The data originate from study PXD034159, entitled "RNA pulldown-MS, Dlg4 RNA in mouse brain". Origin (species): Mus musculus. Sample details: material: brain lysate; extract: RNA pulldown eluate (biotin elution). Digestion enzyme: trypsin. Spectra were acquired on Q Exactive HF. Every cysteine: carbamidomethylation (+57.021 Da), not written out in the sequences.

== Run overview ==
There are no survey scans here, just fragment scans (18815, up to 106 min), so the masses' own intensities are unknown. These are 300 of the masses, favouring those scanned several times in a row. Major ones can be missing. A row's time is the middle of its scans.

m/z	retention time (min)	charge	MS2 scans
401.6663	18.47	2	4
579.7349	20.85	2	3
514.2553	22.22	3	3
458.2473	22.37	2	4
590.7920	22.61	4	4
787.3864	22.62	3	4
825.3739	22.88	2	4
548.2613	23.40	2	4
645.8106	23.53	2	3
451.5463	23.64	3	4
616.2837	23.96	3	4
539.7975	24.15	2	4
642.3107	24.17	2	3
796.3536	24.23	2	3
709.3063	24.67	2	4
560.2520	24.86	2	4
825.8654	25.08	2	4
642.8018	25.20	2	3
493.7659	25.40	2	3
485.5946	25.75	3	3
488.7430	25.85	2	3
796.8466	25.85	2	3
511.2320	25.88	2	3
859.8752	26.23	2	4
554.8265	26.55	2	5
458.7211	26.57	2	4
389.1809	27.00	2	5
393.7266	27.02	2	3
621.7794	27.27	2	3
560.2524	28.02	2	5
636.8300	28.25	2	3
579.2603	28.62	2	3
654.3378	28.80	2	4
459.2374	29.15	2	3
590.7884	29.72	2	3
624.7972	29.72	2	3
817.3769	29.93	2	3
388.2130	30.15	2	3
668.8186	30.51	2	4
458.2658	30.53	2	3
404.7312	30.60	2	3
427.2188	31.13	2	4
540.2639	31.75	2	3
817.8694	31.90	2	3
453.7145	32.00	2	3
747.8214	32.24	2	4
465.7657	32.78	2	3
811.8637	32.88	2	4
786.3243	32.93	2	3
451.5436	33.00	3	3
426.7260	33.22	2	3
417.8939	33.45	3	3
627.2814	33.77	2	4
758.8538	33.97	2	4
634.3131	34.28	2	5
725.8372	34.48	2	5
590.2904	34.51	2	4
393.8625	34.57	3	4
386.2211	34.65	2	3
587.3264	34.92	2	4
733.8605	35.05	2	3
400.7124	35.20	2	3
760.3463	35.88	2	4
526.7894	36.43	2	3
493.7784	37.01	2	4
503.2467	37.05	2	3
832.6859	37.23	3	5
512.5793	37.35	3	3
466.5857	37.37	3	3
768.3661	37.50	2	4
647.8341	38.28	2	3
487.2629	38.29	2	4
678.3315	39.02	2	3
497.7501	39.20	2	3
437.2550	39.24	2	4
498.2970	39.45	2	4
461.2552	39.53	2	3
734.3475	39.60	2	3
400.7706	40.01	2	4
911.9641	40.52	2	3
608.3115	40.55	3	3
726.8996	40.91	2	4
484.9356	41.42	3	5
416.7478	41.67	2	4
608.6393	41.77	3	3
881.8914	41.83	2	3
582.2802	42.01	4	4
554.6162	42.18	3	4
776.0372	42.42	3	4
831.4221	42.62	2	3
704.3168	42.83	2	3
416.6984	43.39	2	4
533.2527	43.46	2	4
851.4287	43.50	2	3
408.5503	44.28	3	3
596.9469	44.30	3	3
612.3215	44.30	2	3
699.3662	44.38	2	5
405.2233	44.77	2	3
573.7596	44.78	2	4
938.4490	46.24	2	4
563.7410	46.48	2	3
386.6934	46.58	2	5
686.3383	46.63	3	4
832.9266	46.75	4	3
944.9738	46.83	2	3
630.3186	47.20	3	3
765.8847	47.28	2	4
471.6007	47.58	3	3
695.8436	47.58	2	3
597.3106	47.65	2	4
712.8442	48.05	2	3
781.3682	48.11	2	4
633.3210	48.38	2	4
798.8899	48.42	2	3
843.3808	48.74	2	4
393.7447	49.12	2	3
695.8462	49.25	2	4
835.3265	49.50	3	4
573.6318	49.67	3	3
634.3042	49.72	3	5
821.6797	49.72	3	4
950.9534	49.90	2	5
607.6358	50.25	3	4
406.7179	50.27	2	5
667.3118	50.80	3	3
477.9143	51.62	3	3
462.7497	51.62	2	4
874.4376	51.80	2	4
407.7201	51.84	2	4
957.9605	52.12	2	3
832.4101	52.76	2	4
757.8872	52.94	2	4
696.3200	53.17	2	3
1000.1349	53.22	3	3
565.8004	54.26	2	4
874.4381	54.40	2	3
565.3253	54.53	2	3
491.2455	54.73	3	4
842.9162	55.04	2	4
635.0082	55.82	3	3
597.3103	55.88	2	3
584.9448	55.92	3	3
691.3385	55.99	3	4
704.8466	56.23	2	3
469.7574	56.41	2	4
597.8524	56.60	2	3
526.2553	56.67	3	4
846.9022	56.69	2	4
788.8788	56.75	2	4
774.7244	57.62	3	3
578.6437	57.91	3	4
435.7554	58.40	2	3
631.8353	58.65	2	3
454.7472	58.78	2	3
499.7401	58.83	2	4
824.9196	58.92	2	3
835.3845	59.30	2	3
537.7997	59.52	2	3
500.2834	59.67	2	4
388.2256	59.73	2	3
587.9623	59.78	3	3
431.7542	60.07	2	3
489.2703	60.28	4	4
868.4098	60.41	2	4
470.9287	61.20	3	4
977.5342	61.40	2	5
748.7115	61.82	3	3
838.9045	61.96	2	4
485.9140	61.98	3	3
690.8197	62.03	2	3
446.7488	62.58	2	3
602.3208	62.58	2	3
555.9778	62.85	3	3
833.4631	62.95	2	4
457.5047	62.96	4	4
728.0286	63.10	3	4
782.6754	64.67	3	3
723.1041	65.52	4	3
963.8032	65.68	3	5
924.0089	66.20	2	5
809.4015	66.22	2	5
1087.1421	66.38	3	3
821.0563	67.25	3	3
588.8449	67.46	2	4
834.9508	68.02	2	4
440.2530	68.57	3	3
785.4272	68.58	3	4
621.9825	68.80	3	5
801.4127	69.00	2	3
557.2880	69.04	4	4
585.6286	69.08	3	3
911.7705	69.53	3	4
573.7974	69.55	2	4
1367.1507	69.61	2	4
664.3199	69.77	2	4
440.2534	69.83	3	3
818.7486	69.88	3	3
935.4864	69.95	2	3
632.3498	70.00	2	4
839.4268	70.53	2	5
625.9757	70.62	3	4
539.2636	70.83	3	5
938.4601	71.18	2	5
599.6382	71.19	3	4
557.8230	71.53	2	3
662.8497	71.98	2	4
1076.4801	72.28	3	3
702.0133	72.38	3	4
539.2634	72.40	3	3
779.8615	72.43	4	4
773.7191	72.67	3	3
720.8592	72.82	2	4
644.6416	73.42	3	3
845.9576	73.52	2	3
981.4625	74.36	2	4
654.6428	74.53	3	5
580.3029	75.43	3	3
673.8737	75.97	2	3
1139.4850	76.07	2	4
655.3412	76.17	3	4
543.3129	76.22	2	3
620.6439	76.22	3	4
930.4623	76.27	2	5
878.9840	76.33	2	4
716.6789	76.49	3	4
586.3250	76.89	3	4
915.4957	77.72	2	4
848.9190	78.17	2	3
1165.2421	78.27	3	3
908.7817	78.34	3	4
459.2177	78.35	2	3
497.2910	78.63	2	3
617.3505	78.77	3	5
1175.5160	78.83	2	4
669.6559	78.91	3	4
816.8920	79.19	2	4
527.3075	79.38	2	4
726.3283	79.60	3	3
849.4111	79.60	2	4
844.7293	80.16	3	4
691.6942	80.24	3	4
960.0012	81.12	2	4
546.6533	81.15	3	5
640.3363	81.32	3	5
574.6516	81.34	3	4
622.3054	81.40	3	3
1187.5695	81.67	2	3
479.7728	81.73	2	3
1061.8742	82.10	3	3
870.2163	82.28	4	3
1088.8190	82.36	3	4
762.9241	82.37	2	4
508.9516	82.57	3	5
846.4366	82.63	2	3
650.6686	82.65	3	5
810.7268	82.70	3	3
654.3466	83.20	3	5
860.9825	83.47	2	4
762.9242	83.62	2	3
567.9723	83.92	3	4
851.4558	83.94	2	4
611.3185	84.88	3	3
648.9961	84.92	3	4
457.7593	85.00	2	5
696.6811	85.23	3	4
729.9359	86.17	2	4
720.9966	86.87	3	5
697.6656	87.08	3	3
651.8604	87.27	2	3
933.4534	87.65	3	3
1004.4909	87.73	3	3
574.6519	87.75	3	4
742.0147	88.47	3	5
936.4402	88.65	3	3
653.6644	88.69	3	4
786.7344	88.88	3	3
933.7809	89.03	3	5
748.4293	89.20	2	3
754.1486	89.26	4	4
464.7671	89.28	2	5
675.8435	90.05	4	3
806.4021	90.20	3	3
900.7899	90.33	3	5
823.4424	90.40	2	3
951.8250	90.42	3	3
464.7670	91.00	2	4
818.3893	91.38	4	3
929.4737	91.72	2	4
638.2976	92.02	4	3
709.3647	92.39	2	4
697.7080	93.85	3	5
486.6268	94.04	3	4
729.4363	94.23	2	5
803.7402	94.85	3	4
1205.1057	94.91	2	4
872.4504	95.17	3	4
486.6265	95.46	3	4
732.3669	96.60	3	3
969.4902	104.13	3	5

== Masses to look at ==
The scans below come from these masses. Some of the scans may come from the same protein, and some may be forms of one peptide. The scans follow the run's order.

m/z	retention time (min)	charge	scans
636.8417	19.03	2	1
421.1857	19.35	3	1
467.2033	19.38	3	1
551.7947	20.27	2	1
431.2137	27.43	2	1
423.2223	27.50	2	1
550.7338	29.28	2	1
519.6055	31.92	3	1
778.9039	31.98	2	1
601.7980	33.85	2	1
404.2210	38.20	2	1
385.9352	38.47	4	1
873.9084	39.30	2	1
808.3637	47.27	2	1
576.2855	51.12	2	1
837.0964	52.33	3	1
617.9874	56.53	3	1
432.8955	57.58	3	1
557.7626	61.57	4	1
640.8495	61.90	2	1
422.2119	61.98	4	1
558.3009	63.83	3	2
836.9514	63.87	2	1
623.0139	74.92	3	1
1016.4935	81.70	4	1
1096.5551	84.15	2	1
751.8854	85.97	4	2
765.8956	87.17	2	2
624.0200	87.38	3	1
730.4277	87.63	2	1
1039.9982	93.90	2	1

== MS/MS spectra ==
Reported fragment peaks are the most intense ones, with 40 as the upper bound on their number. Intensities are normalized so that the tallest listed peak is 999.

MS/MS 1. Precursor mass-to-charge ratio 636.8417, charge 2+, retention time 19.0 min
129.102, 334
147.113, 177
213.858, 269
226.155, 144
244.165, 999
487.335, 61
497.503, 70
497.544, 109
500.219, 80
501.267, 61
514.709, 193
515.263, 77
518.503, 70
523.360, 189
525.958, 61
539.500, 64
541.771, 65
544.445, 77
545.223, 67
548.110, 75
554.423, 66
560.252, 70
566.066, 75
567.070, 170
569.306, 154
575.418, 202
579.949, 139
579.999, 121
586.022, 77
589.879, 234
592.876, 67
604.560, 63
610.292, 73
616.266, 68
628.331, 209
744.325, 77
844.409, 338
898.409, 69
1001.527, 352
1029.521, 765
Peak annotations: 147.113 y1, 244.165 y2, 1029.521 b11, 515.263 b11²⁺, 129.102 y1-H2O, 226.155 y2-H2O, 1001.527 a11, 628.331 p-NH3²⁺
Suggested sequence: GKGNRPGYAGAPK 60%
Protein: Lupus La protein homolog (Ssb, P32067), if the peptide is right

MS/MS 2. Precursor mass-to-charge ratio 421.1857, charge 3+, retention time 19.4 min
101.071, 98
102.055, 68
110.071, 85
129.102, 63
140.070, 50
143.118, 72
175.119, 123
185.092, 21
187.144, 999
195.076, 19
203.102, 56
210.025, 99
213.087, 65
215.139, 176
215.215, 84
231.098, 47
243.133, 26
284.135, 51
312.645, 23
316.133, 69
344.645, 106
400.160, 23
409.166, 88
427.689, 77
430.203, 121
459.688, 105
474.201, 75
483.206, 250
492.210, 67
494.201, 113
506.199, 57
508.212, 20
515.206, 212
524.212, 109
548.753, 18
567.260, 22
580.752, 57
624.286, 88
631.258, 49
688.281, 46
Peak annotations: 175.119 y1, 494.201 y4, 631.258 y5, 316.133 y5²⁺, 688.281 y6, 344.645 y6²⁺, 409.166 y7²⁺, 459.688 y8²⁺, 524.212 y9²⁺, 580.752 y10²⁺, 215.139 b2, 430.203 y4-CH4SO, 567.260 y5-CH4SO, 284.135 y5-CH4SO²⁺, 624.286 y6-CH4SO, 312.645 y6-CH4SO²⁺, 400.160 y7-H2O²⁺, 427.689 y8-CH4SO²⁺, 492.210 y9-CH4SO²⁺, 515.206 y9-H2O²⁺, 548.753 y10-CH4SO²⁺, 187.144 a2, 203.102 ET-CO internal, 213.087 ET-H2O internal, 231.098 ET internal, 243.133 LE internal, 102.055 imm E, 110.071 imm H
Suggested sequence: TLETEGHGM(ox)DR 99%
Protein: Signal-induced proliferation-associated 1-like protein 1 (Sipa1l1, Q8C0T5)

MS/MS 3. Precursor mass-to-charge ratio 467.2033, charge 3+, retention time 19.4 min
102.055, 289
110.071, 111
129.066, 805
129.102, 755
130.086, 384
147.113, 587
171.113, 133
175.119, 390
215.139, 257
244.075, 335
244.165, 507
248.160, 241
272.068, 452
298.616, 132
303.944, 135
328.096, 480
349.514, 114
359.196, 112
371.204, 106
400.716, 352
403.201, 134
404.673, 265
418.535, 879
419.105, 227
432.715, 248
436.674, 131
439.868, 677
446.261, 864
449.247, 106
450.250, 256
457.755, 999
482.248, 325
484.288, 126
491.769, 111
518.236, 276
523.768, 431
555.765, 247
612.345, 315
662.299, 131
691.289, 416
Peak annotations: 147.113 y1, 248.160 y2, 446.261 y4, 359.196 y6²⁺, 432.715 y7²⁺, 482.248 y8²⁺, 555.765 y9²⁺, 129.102 y1-H2O, 130.086 y1-NH3, 400.716 y7-CH4SO²⁺, 450.250 y8-CH4SO²⁺, 523.768 y9-CH4SO²⁺, 272.068 b2-H2O, 419.105 b3-H2O, 102.055 a1, 518.236 VM(ox)RD internal
Suggested sequence: ECM(ox)VM(ox)RDPTTK 99%
Protein: RNA-binding protein Musashi homolog 2 (Msi2, Q920Q6)

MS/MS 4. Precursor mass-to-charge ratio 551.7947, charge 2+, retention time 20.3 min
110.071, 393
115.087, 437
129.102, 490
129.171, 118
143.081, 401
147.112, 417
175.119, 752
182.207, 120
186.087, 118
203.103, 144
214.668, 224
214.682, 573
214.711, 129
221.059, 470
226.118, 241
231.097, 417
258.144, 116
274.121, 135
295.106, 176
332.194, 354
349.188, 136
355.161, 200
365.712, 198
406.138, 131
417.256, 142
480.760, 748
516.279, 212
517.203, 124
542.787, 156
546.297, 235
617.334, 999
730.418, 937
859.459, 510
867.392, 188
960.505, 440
Peak annotations: 175.119 y1, 417.256 y3, 546.297 y4, 617.334 y5, 730.418 y6, 365.712 y6²⁺, 859.459 y7, 960.505 y8, 480.760 y8²⁺, 516.279 y9²⁺, 143.081 b2, 226.118 b3-H2O, 355.161 b4-H2O, 115.087 a2, 542.787 p-H2O²⁺, 203.103 TE-CO internal, 231.097 TE internal
Suggested sequence: AATELAENKR 99%
Protein: Microtubule-actin cross-linking factor 1, isoforms 1/2/3/4 (Macf1, Q9QXZ0)

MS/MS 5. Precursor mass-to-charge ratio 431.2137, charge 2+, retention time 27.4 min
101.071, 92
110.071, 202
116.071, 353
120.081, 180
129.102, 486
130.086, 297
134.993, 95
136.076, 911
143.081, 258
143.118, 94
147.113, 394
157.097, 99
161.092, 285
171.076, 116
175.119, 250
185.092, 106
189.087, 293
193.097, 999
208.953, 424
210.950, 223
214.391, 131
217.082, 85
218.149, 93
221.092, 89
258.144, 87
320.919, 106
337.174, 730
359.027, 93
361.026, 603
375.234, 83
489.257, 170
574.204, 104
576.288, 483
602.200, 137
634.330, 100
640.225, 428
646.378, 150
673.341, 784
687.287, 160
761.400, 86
Peak annotations: 175.119 y1, 489.257 y3, 576.288 y4, 673.341 y5, 337.174 y5²⁺, 189.087 b2, 171.076 b2-H2O, 161.092 a2, 258.144 a3, 101.071 imm Q
Suggested sequence: STPSWQR 90%
Protein: Signal-induced proliferation-associated 1-like protein 1 (Sipa1l1, Q8C0T5)

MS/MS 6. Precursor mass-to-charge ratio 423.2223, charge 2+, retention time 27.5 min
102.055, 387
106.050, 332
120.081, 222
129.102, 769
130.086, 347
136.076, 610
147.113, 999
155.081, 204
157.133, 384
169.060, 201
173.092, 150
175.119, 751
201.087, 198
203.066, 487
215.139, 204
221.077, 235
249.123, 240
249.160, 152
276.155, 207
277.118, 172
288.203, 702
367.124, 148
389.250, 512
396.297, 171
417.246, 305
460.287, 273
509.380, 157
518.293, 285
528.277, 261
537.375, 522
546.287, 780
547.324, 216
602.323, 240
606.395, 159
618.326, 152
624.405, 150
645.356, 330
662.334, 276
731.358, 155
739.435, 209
Peak annotations: 175.119 y1, 288.203 y2, 417.246 y3, 546.287 y4, 645.356 y5, 201.087 b2, 528.277 y4-H2O, 102.055 a1, 173.092 a2
Suggested sequence: EAVEEIR 99%
Protein: Probable phospholipid-transporting ATPase IIA (Atp9a, O70228)

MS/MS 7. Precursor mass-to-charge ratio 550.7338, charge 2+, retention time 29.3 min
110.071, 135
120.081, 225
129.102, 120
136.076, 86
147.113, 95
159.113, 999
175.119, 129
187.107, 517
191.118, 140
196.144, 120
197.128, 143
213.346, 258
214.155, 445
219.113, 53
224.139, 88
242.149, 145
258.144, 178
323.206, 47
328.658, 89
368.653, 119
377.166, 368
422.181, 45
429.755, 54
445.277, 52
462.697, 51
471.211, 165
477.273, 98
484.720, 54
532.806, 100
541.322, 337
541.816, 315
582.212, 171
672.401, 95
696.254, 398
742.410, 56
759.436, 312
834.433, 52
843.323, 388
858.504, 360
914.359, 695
Peak annotations: 175.119 y1, 422.181 y3, 582.212 y4, 696.254 y5, 843.323 y6, 914.359 y7, 187.107 b2, 258.144 b3, 159.113 a2, 191.118 AF-CO internal, 219.113 AF internal, 120.081 imm F
Suggested sequence: SVAFNCSCR 99%
Protein: Signal-induced proliferation-associated 1-like protein 1 (Sipa1l1, Q8C0T5)

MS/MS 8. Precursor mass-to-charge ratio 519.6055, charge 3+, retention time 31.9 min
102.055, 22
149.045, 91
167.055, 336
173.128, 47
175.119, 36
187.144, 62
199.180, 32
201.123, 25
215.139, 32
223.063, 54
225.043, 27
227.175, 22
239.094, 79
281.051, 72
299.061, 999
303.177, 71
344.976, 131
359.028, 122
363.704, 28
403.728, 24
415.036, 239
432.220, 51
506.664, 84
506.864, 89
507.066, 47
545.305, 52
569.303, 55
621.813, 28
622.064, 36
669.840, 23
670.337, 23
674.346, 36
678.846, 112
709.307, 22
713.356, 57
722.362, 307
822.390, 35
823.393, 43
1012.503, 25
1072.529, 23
Peak annotations: 175.119 y1, 303.177 y2, 432.220 y3, 545.305 y4, 674.346 y5, 1072.529 y9, 678.846 y11²⁺, 722.362 y12²⁺, 201.123 b2, 1012.503 b9, 669.840 y11-H2O²⁺, 670.337 y11-NH3²⁺, 713.356 y12-H2O²⁺, 173.128 a2, 102.055 imm E
Suggested sequence: LSQRPTAEELEQR 99%
Protein: Phosphatase and actin regulator 1 (Phactr1, Q2M3X8) (or a close relative)

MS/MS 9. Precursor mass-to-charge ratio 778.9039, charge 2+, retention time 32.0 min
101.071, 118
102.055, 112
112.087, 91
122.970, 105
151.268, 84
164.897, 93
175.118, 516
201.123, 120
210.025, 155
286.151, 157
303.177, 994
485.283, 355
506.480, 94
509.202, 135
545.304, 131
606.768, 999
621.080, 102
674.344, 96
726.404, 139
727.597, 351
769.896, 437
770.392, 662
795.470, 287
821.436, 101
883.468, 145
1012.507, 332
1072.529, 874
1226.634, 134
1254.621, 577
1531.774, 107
Same neutral mass as scan 8, at another charge and at about the same time. The peaks in common include scan 8's b2, b9, y1, y2, y4, y5 and y9.
Peak annotations: 175.118 y1, 303.177 y2, 545.304 y4, 674.344 y5, 1072.529 y9, 201.123 b2, 485.283 b4, 883.468 b8, 1012.507 b9, 1254.621 b11, 286.151 y2-NH3, 1226.634 a11, 769.896 p-H2O²⁺, 770.392 p-NH3²⁺, 101.071 imm Q, 102.055 imm E, 112.087 imm R-NH3
Suggested sequence: LSQRPTAEELEQR 99%
Protein: Phosphatase and actin regulator 1 (Phactr1, Q2M3X8) (or a close relative)

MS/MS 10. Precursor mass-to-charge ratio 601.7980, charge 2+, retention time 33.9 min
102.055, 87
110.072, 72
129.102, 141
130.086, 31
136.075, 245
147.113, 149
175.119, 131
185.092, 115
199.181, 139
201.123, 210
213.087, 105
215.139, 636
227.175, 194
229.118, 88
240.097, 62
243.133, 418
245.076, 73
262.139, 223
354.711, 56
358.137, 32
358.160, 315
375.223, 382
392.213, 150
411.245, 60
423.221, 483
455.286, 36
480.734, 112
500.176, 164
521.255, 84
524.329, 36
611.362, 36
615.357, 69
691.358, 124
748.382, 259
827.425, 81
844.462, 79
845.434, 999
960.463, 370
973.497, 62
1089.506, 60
Peak annotations: 147.113 y1, 392.213 y4, 521.255 y5, 691.358 y7, 748.382 y8, 845.434 y9, 423.221 y9²⁺, 960.463 y10, 480.734 y10²⁺, 1089.506 y11, 243.133 b2, 358.160 b3, 129.102 y1-H2O, 130.086 y1-NH3, 827.425 y9-H2O, 215.139 a2, 185.092 DP-CO internal, 213.087 DP internal, 245.076 ED internal, 102.055 imm E
Suggested sequence: LEDPGGLEGSTK 99%
Protein: Protein phosphatase 1 regulatory subunit 12B (Ppp1r12b, Q8BG95)

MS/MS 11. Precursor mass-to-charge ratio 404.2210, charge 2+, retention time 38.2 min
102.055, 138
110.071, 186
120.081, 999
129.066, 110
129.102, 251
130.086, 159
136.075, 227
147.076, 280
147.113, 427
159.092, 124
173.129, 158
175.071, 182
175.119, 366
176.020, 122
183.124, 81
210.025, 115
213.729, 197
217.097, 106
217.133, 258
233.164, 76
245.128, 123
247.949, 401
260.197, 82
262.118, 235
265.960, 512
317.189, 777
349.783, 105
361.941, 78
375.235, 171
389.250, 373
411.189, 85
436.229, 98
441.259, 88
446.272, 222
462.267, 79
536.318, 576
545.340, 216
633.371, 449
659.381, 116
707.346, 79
Peak annotations: 175.119 y1, 389.250 y3, 536.318 y4, 633.371 y5, 317.189 y5²⁺, 175.071 b2, 147.076 a2, 217.133 PF-CO internal, 245.128 PF internal, 120.081 imm F
Suggested sequence: SSPFLTR 95%
Protein: Roquin-2 (Rc3h2, P0C090)

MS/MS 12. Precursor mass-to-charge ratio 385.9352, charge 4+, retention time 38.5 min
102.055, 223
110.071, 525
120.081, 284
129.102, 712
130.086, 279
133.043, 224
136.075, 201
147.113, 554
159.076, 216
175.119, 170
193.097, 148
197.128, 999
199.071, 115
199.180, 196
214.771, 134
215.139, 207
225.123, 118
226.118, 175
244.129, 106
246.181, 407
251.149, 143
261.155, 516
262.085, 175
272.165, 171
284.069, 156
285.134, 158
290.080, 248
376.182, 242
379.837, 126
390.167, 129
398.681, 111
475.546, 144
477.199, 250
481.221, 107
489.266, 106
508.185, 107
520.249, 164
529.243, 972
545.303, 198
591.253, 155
Peak annotations: 147.113 y1, 261.155 y2, 376.182 y3, 489.266 y4, 520.249 y8²⁺, 481.221 y11³⁺, 129.102 y1-H2O, 130.086 y1-NH3, 244.129 y2-NH3, 102.055 imm E, 110.071 imm H, 120.081 imm F, 133.043 imm C(cam)
Suggested sequence: VCEIHFHEIN(deam)NK 95%
Protein: RNA-binding protein Musashi homolog 2 (Msi2, Q920Q6) (or a close relative)

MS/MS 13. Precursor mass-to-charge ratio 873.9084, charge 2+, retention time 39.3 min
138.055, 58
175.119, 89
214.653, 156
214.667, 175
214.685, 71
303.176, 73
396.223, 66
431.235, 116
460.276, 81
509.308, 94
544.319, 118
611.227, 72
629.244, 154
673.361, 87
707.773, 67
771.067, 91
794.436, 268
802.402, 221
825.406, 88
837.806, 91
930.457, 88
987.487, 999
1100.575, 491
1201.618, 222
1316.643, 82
Peak annotations: -
Suggested sequence: unidentified

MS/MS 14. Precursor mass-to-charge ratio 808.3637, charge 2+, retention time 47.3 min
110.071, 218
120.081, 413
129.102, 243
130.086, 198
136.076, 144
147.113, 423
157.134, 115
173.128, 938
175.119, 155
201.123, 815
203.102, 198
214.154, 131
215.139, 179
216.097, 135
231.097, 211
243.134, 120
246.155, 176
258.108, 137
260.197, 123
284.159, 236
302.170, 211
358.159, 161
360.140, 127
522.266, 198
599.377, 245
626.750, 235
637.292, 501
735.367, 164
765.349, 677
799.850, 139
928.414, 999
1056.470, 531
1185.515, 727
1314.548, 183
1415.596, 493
Peak annotations: 175.119 y1, 246.155 y2, 522.266 y4, 637.292 y5, 765.349 y6, 928.414 y7, 1056.470 y8, 1185.515 y9, 1314.548 y10, 1415.596 y11, 201.123 b2, 302.170 b3, 284.159 b3-H2O, 173.128 a2, 799.850 p-NH3²⁺, 203.102 TE-CO internal, 215.139 LT internal, 231.097 TE internal, 258.108 EQ internal, 360.140 TEE internal, 120.081 imm F, 136.076 imm Y
Suggested sequence: SLTEEQYQDFEAR 99%
Protein: Probable phospholipid-transporting ATPase IIA (Atp9a, O70228)

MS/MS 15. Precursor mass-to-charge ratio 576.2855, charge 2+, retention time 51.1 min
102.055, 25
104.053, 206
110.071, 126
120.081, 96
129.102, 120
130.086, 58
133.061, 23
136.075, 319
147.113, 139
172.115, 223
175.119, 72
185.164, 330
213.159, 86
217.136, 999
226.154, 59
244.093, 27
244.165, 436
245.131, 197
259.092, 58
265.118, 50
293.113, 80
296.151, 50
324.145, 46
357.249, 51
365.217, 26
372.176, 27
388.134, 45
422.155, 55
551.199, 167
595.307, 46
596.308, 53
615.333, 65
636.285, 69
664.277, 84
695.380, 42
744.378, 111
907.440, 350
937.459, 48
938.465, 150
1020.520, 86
Peak annotations: 147.113 y1, 244.165 y2, 357.249 y3, 615.333 y5, 744.378 y6, 907.440 y7, 1020.520 y8, 245.131 b2, 129.102 y1-H2O, 130.086 y1-NH3, 226.154 y2-H2O, 217.136 a2, 259.092 EE internal, 265.118 YE-CO internal, 293.113 YE internal, 372.176 EEI internal, 388.134 EEE internal, 422.155 YEE internal, 551.199 YEEE internal, 102.055 imm E, 104.053 imm M, 136.075 imm Y
Suggested sequence: MLYEEEIPK 99%
Protein: Protein phosphatase 1 regulatory subunit 12B (Ppp1r12b, Q8BG95)

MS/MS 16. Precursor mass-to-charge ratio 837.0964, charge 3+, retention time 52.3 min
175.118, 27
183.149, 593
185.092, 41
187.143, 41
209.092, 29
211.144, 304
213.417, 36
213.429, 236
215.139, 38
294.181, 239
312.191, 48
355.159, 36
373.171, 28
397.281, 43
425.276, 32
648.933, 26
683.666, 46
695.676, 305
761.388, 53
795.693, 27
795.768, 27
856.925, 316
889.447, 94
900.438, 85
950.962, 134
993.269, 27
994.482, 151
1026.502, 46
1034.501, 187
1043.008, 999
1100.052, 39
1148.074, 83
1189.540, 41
Peak annotations: 175.118 y1, 761.388 y7, 889.447 y8, 1026.502 y9, 856.925 y15²⁺, 900.438 y16²⁺, 950.962 y17²⁺, 994.482 y18²⁺, 1043.008 y19²⁺, 1148.074 y21²⁺, 215.139 b2, 312.191 b3, 425.276 b4, 1034.501 y19-NH3²⁺, 294.181 b3-H2O, 187.143 a2, 397.281 a4, 183.149 PI-CO internal, 185.092 PS internal, 211.144 PI internal, 373.171 PSTS internal
Suggested sequence: LTPIPSTSPNLQAYHQGNTQVSR 99%
Protein: Exopolyphosphatase PRUNE1 (Prune1, Q8BIW1)

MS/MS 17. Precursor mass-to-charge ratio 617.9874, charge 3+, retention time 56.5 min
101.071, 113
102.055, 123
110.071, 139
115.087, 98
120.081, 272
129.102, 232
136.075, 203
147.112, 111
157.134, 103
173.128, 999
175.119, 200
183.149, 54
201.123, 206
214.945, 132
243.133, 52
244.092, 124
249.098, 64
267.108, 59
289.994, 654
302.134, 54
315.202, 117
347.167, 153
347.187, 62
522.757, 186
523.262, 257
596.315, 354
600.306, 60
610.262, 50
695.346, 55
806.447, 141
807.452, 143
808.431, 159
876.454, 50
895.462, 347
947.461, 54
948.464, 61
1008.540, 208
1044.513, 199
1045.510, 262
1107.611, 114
Peak annotations: 147.112 y1, 315.202 y3, 695.346 y6, 808.431 y7, 895.462 y8, 1008.540 y9, 1107.611 y10, 201.123 b2, 1044.513 b10, 129.102 y1-H2O, 173.128 a2, 302.134 TAE internal, 101.071 imm Q, 102.055 imm E, 110.071 imm H
Suggested sequence: SLQDTAEVLSLENHPAK 99%
Protein: Microtubule-actin cross-linking factor 1, isoforms 1/2/3/4 (Macf1, Q9QXZ0)

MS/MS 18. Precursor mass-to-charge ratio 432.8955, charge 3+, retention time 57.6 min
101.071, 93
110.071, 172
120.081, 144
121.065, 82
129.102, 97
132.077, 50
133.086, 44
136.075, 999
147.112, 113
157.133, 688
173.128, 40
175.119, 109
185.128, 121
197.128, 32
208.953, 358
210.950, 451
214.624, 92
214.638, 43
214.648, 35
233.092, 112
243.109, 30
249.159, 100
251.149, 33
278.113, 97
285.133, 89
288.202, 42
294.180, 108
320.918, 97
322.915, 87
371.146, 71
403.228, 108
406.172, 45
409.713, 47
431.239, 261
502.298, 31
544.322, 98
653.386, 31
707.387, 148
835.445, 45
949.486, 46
Peak annotations: 147.112 y1, 294.180 y2, 431.239 y3, 544.322 y4, 707.387 y5, 835.445 y6, 949.486 y7, 185.128 b2, 129.102 y1-H2O, 409.713 y6-NH3²⁺, 157.133 a2, 243.109 NQ internal, 251.149 IH internal, 278.113 YN internal, 285.133 HF internal, 406.172 YNQ internal, 101.071 imm Q, 110.071 imm H, 120.081 imm F, 136.075 imm Y
Suggested sequence: ALYNQYIHFK 99%
Protein: Microtubule-actin cross-linking factor 1, isoforms 1/2/3/4 (Macf1, Q9QXZ0)

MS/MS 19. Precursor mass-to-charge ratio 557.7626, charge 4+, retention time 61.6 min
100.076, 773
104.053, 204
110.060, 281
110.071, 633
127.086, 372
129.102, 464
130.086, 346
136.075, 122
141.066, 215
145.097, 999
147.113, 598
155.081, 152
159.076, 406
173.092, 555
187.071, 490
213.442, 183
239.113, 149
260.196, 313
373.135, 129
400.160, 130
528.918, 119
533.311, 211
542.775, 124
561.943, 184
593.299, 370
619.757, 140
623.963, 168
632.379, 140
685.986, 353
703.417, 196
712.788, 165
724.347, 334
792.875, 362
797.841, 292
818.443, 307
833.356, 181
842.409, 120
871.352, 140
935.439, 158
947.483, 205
Peak annotations: 147.113 y1, 260.196 y2, 533.311 y5, 632.379 y6, 703.417 y7, 818.443 y8, 947.483 y9, 542.775 y10²⁺, 593.299 y11²⁺, 724.347 y13²⁺, 792.875 y14²⁺, 528.918 y14³⁺, 842.409 y15²⁺, 561.943 y15³⁺, 935.439 y17²⁺, 623.963 y17³⁺, 685.986 y19³⁺, 173.092 b2, 129.102 y1-H2O, 130.086 y1-NH3, 155.081 b2-H2O, 145.097 a2, 141.066 TG-H2O internal, 159.076 TG internal, 187.071 GE internal, 239.113 TH internal, 373.135 GEAD internal, 400.160 HFD internal, 104.053 imm M, 110.071 imm H
Suggested sequence: ATGEADVHFDTHEDAVAAMLK 99%
Protein: G-rich sequence factor 1 (Grsf1, Q8C5Q4)

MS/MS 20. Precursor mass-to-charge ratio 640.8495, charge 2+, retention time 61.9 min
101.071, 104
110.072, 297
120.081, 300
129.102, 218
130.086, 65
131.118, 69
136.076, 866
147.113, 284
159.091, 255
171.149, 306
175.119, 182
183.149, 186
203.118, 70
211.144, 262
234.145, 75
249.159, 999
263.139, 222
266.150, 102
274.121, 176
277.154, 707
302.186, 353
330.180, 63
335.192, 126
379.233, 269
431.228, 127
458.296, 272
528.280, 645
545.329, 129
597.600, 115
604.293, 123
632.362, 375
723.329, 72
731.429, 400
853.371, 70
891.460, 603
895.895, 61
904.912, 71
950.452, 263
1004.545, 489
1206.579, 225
Peak annotations: 147.113 y1, 458.296 y4, 545.329 y5, 632.362 y6, 731.429 y7, 891.460 y8, 1004.545 y9, 277.154 b2, 129.102 y1-H2O, 130.086 y1-NH3, 249.159 a2, 274.121 LC internal, 136.076 imm Y
Suggested sequence: LYLCVSSPTIK 99%
Protein: Cytoplasmic polyadenylation element-binding protein 4 (Cpeb4, Q7TN98) (or a close relative)

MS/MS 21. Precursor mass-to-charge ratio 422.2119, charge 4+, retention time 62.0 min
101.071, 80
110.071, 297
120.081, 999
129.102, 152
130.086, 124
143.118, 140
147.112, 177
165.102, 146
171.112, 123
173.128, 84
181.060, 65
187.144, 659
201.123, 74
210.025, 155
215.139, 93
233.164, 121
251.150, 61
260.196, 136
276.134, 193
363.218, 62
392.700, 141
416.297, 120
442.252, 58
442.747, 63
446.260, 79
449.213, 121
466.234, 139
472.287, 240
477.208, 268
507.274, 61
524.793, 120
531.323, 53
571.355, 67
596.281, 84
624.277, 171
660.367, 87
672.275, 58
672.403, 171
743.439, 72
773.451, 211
Peak annotations: 147.112 y1, 260.196 y2, 446.260 y4, 392.700 y7²⁺, 466.234 y8²⁺, 129.102 y1-H2O, 130.086 y1-NH3, 477.208 b4-H2O, 624.277 b5-H2O, 251.150 LH internal, 110.071 imm H, 120.081 imm F
Suggested sequence: EDLHFLFSNHGEIK 90%
Protein: Lupus La protein homolog (Ssb, P32067)

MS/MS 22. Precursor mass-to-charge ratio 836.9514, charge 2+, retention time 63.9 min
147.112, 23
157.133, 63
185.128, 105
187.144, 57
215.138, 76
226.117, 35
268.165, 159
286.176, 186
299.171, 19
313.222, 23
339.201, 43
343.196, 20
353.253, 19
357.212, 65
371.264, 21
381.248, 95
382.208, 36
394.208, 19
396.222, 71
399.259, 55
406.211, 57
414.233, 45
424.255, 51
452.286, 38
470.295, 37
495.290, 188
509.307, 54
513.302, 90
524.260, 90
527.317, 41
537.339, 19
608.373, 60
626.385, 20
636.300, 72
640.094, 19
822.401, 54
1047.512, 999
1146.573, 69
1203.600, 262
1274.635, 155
Peak annotations: 147.112 y1, 406.211 y3, 636.300 y5, 822.401 y7, 1047.512 y9, 524.260 y9²⁺, 1146.573 y10, 1203.600 y11, 1274.635 y12, 185.128 b2, 286.176 b3, 399.259 b4, 470.295 b5, 527.317 b6, 626.385 b7, 268.165 b3-H2O, 381.248 b4-H2O, 452.286 b5-H2O, 509.307 b6-H2O, 608.373 b7-H2O, 157.133 a2, 371.264 a4, 187.144 IT-CO internal, 215.138 IT internal, 226.117 PQ internal, 343.196 TIAG internal, 382.208 GVPQ internal
Suggested sequence: AITIAGVPQSVTECVK 99%
Protein: Poly(rC)-binding protein 1 (Pcbp1, P60335)

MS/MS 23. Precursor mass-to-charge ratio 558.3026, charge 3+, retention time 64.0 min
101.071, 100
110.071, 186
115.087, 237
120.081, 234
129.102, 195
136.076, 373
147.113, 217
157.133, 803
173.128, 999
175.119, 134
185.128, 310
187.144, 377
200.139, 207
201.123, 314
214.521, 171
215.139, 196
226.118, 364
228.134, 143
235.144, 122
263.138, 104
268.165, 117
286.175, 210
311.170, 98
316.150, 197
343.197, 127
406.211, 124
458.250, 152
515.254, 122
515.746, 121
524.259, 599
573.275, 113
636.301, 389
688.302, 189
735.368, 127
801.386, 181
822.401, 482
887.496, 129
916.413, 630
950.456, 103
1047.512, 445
The same neutral mass as scan 22, in a different charge state and at about the same time. Recurring here: that scan's b2, b3, y1, y3, y5, y7, y9 and y9²⁺.
Peak annotations: 147.113 y1, 406.211 y3, 636.301 y5, 735.368 y6, 822.401 y7, 950.456 y8, 1047.512 y9, 524.259 y9²⁺, 185.128 b2, 286.175 b3, 129.102 y1-H2O, 515.254 y9-H2O²⁺, 515.746 y9-NH3²⁺, 268.165 b3-H2O, 157.133 a2, 228.134 AGV internal, 343.197 TIAG internal, 101.071 imm Q
Suggested sequence: AITIAGVPQSVTECVK 99%
Protein: Poly(rC)-binding protein 1 (Pcbp1, P60335)

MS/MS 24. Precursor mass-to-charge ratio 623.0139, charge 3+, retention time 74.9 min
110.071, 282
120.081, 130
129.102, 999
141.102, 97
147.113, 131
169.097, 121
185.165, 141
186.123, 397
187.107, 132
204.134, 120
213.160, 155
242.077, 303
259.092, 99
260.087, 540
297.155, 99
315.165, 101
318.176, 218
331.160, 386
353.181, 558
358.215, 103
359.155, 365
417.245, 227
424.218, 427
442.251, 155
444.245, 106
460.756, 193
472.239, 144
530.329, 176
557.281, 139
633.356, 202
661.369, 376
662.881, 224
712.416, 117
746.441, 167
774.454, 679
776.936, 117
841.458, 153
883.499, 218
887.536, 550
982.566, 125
Peak annotations: 147.113 y1, 204.134 y2, 633.356 y6, 746.441 y7, 883.499 y8, 442.251 y8²⁺, 982.566 y9, 662.881 y13²⁺, 712.416 y14²⁺, 776.936 y15²⁺, 841.458 y16²⁺, 186.123 b2, 315.165 b3, 129.102 y1-H2O, 187.107 y2-NH3, 169.097 b2-NH3, 297.155 b3-H2O, 110.071 imm H
Suggested sequence: GKEEVASALVHILQSTGK 99%
Protein: Ras/Rap GTPase-activating protein SynGAP (Syngap1, F6SEU4)

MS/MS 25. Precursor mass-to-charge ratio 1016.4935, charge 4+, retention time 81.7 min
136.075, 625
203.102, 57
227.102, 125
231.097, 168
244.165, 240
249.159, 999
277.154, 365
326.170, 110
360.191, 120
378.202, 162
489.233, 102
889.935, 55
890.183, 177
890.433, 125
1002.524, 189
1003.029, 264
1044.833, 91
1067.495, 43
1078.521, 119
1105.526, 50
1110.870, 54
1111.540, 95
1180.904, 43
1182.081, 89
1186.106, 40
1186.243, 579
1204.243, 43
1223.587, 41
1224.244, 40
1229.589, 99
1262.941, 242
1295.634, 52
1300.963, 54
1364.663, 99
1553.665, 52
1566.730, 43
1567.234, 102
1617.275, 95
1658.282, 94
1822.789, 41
Peak annotations: 244.165 y2, 1002.524 y17²⁺, 1295.634 y22²⁺, 1566.730 y26²⁺, 1044.833 y26³⁺, 1110.870 y28³⁺, 1186.243 y30³⁺, 1262.941 y32³⁺, 277.154 b2, 378.202 b3, 360.191 b3-H2O, 489.233 b4-H2O, 249.159 a2, 203.102 TE-CO internal, 227.102 EP internal, 231.097 TE internal, 326.170 PEV internal, 136.075 imm Y, 1003.029 y17²⁺ iso1, 1567.234 y26²⁺ iso1
Suggested sequence: YITEPEVVFEEHEVNEDIRPMTAFESDKEIELPK 60%
Protein: G-rich sequence factor 1 (Grsf1, Q8C5Q4), if the peptide is right

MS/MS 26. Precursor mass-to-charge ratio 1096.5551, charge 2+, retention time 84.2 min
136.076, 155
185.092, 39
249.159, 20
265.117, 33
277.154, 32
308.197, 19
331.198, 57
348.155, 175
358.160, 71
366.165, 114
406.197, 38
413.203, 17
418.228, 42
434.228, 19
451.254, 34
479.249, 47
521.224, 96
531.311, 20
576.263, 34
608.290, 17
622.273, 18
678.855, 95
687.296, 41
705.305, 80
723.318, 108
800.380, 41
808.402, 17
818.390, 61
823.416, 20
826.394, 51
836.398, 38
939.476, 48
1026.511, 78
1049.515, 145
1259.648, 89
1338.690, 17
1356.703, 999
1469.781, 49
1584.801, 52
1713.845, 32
Peak annotations: 331.198 y3, 418.228 y4, 531.311 y5, 823.416 y7, 1049.515 y9, 1259.648 y11, 1356.703 y12, 678.855 y12²⁺, 1469.781 y13, 1584.801 y14, 1713.845 y15, 366.165 b3, 479.249 b4, 608.290 b5, 723.318 b6, 836.398 b7, 1338.690 y12-H2O, 185.092 b2-H2O, 348.155 b3-H2O, 705.305 b6-H2O, 818.390 b7-H2O, 451.254 a4, 808.402 a7, 249.159 YL-CO internal, 265.117 TY internal, 277.154 YL internal, 308.197 LPP internal, 358.160 LED internal, 406.197 YLE internal, 521.224 YLED internal, 136.076 imm Y
Suggested sequence: TTYLEDLPPLPEYELSPSK 99%
Protein: G-rich sequence factor 1 (Grsf1, Q8C5Q4)

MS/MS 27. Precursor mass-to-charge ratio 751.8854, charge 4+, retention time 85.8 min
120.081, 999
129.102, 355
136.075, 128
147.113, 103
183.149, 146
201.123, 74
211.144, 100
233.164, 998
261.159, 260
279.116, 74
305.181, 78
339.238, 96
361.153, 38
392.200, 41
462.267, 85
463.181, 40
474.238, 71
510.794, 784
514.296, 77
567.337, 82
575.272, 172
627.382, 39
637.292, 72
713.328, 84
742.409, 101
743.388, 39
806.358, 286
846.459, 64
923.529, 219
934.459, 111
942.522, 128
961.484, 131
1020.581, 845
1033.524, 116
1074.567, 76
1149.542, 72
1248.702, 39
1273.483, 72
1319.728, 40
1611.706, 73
Peak annotations: 147.113 y1, 923.529 y8, 462.267 y8²⁺, 1020.581 y9, 510.794 y9²⁺, 567.337 y10²⁺, 1248.702 y11, 1319.728 y12, 261.159 b2, 129.102 y1-H2O, 233.164 a2, 183.149 IP-CO internal, 201.123 LS internal, 211.144 IP internal, 339.238 PLK internal, 463.181 DFEA internal, 743.388 PLKPCF internal, 120.081 imm F, 136.075 imm Y
Suggested sequence: FIPLKPCFYQDFEADIPPQHLSLTK 90%
Protein: Secretory carrier-associated membrane protein 5 (Scamp5, Q9JKD3)

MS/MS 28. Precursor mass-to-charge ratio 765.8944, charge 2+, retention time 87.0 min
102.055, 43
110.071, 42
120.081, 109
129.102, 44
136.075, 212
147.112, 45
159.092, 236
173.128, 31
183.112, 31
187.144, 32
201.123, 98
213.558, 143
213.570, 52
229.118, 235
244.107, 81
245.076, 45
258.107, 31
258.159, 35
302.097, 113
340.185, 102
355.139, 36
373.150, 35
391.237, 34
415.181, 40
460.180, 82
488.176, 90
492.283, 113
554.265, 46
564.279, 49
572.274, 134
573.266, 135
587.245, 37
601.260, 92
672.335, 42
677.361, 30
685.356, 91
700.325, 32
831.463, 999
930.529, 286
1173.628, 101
Peak annotations: 147.112 y1, 391.237 y3, 492.283 y4, 831.463 y7, 930.529 y8, 1173.628 y10, 229.118 b2, 415.181 b4, 601.260 b5, 700.325 b6, 129.102 y1-H2O, 201.123 a2, 573.266 a5, 672.335 a6, 244.107 GW internal, 245.076 DE internal, 302.097 DEG internal, 340.185 PLE internal, 355.139 EGW-H2O internal, 373.150 EGW internal, 488.176 DEGW internal, 572.274 PLETM internal, 685.356 PLETMI internal, 102.055 imm E, 159.092 imm W
Suggested sequence: LDEGWVPLETMIK 99%
Protein: Lupus La protein homolog (Ssb, P32067)

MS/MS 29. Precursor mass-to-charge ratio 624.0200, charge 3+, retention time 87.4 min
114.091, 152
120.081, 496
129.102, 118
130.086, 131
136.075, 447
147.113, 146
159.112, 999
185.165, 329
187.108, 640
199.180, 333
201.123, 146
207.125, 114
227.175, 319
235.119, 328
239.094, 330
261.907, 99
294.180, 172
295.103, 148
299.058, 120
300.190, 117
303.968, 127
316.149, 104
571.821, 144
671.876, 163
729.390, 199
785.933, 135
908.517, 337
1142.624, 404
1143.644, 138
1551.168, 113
Peak annotations: 147.113 y1, 294.180 y2, 908.517 y8, 1142.624 y10, 571.821 y10²⁺, 671.876 y12²⁺, 729.390 y13²⁺, 785.933 y14²⁺, 187.108 b2, 300.190 b3, 129.102 y1-H2O, 130.086 y1-NH3, 159.112 a2, 199.180 IL-CO internal, 201.123 SL internal, 207.125 PH-CO internal, 227.175 IL internal, 235.119 PH internal, 316.149 LDS internal, 120.081 imm F, 136.075 imm Y
Suggested sequence: SVILDSLPHPYAIAVFK 99%
Protein: Sortilin-related receptor (Sorl1, O88307)

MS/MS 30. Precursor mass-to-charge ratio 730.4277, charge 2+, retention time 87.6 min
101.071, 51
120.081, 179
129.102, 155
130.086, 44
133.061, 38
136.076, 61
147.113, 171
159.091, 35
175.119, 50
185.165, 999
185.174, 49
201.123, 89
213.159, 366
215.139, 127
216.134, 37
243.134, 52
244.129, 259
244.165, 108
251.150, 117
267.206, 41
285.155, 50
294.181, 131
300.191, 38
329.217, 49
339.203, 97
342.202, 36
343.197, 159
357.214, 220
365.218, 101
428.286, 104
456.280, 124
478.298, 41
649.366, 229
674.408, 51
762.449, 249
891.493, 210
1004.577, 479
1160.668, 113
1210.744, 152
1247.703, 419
Peak annotations: -
Suggested sequence: no confident match
Part of the spectrum fits: VISGVLQLGNIAFK (2+, m/z 729.94): 147.113 y1, 213.159 b2, 294.181 y2, 300.191 b3, 357.214 b4, 365.218 y3, 456.280 b5, 649.366 y6, 762.449 y7

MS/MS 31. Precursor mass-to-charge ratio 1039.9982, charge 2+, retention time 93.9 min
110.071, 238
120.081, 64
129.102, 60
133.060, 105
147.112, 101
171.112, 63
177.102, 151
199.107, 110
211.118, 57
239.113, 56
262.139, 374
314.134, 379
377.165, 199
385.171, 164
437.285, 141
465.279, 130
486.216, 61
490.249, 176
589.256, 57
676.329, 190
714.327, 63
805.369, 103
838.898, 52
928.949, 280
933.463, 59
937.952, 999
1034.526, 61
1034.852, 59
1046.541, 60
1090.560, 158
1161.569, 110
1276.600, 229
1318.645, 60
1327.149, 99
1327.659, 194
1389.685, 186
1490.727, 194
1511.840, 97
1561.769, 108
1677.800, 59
Peak annotations: 147.112 y1, 262.139 y2, 377.165 y3, 490.249 y4, 676.329 y5, 805.369 y6, 933.463 y7, 1046.541 y8, 1161.569 y9, 1276.600 y10, 1389.685 y11, 1490.727 y12, 1561.769 y13, 838.898 y14²⁺, 937.952 y16²⁺, 589.256 b6, 129.102 y1-H2O, 928.949 y16-H2O²⁺, 177.102 a2, 171.112 PT-CO internal, 199.107 PT internal, 314.134 PTD internal, 385.171 PTDA internal, 486.216 PTDAT internal, 120.081 imm F
Suggested sequence: GFPTDATLDDIKEWLDDK 99%
Protein: Lupus La protein homolog (Ssb, P32067)

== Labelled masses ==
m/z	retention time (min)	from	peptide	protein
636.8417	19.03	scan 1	GKGNRPGYAGAPK (uncertain)	Ssb, if the peptide is right
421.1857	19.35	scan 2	TLETEGHGM(ox)DR	Sipa1l1
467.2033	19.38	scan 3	ECM(ox)VM(ox)RDPTTK	Msi2
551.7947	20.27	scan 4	AATELAENKR	Macf1
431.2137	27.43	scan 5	STPSWQR	Sipa1l1
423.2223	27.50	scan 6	EAVEEIR	Atp9a
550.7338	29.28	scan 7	SVAFNCSCR	Sipa1l1
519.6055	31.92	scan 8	LSQRPTAEELEQR	Phactr1 (or a close relative)
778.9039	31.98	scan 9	LSQRPTAEELEQR	Phactr1 (or a close relative)
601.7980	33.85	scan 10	LEDPGGLEGSTK	Ppp1r12b
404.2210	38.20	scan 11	SSPFLTR	Rc3h2
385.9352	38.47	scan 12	VCEIHFHEIN(deam)NK	Msi2 (or a close relative)
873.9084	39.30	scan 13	unassigned	-
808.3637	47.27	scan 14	SLTEEQYQDFEAR	Atp9a
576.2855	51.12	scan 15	MLYEEEIPK	Ppp1r12b
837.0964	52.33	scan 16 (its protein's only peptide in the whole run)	LTPIPSTSPNLQAYHQGNTQVSR	Prune1 (rests on one peptide)
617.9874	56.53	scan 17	SLQDTAEVLSLENHPAK	Macf1
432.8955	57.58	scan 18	ALYNQYIHFK	Macf1
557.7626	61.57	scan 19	ATGEADVHFDTHEDAVAAMLK	Grsf1
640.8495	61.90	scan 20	LYLCVSSPTIK	Cpeb4 (or a close relative)
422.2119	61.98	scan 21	EDLHFLFSNHGEIK	Ssb
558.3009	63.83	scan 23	AITIAGVPQSVTECVK	Pcbp1
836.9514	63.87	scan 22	AITIAGVPQSVTECVK	Pcbp1
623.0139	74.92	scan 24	GKEEVASALVHILQSTGK	Syngap1
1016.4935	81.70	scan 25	YITEPEVVFEEHEVNEDIRPMTAFESDKEIELPK (uncertain)	Grsf1, if the peptide is right
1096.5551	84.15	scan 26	TTYLEDLPPLPEYELSPSK	Grsf1
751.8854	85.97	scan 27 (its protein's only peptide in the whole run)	FIPLKPCFYQDFEADIPPQHLSLTK	Scamp5 (rests on one peptide)
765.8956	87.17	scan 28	LDEGWVPLETMIK	Ssb
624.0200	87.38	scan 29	SVILDSLPHPYAIAVFK	Sorl1
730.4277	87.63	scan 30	unassigned	-
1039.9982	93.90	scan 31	GFPTDATLDDIKEWLDDK	Ssb

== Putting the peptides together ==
- Scans 2, 5 and 7: 3 peptides of Signal-induced proliferation-associated 1-like protein 1 (Sipa1l1, Q8C0T5). These scans cover residues 894-902, 1200-1206 and 1355-1365 of its 1782 residues.
- Scans 3 and 12: 2 peptides of RNA-binding protein Musashi homolog 2 (Msi2, Q920Q6). These scans cover residues 49-59 and 167-178 of its 346 residues. 1 of the peptides could also come from a close relative.
- Scans 4, 17 and 18: 3 peptides of Microtubule-actin cross-linking factor 1, isoforms 1/2/3/4 (Macf1, Q9QXZ0). These scans cover residues 351-360, 738-754 and 3702-3711 of its 7354 residues.
- Scans 6 and 14: 2 peptides of Probable phospholipid-transporting ATPase IIA (Atp9a, O70228). These scans cover residues 120-126 and 605-617 of its 1047 residues.
- Scans 10 and 15: 2 peptides of Protein phosphatase 1 regulatory subunit 12B (Ppp1r12b, Q8BG95). These scans cover residues 338-346 and 677-688 of its 976 residues.
- Scans 19 and 26: 2 peptides of G-rich sequence factor 1 (Grsf1, Q8C5Q4). These scans cover residues 122-140 and 438-458 of its 479 residues. Scan 25 may belong here too.
- Scans 21, 28 and 31: 3 peptides of Lupus La protein homolog (Ssb, P32067). These scans cover residues 42-54, 117-134 and 246-259 of its 415 residues. Scan 1 may belong here too.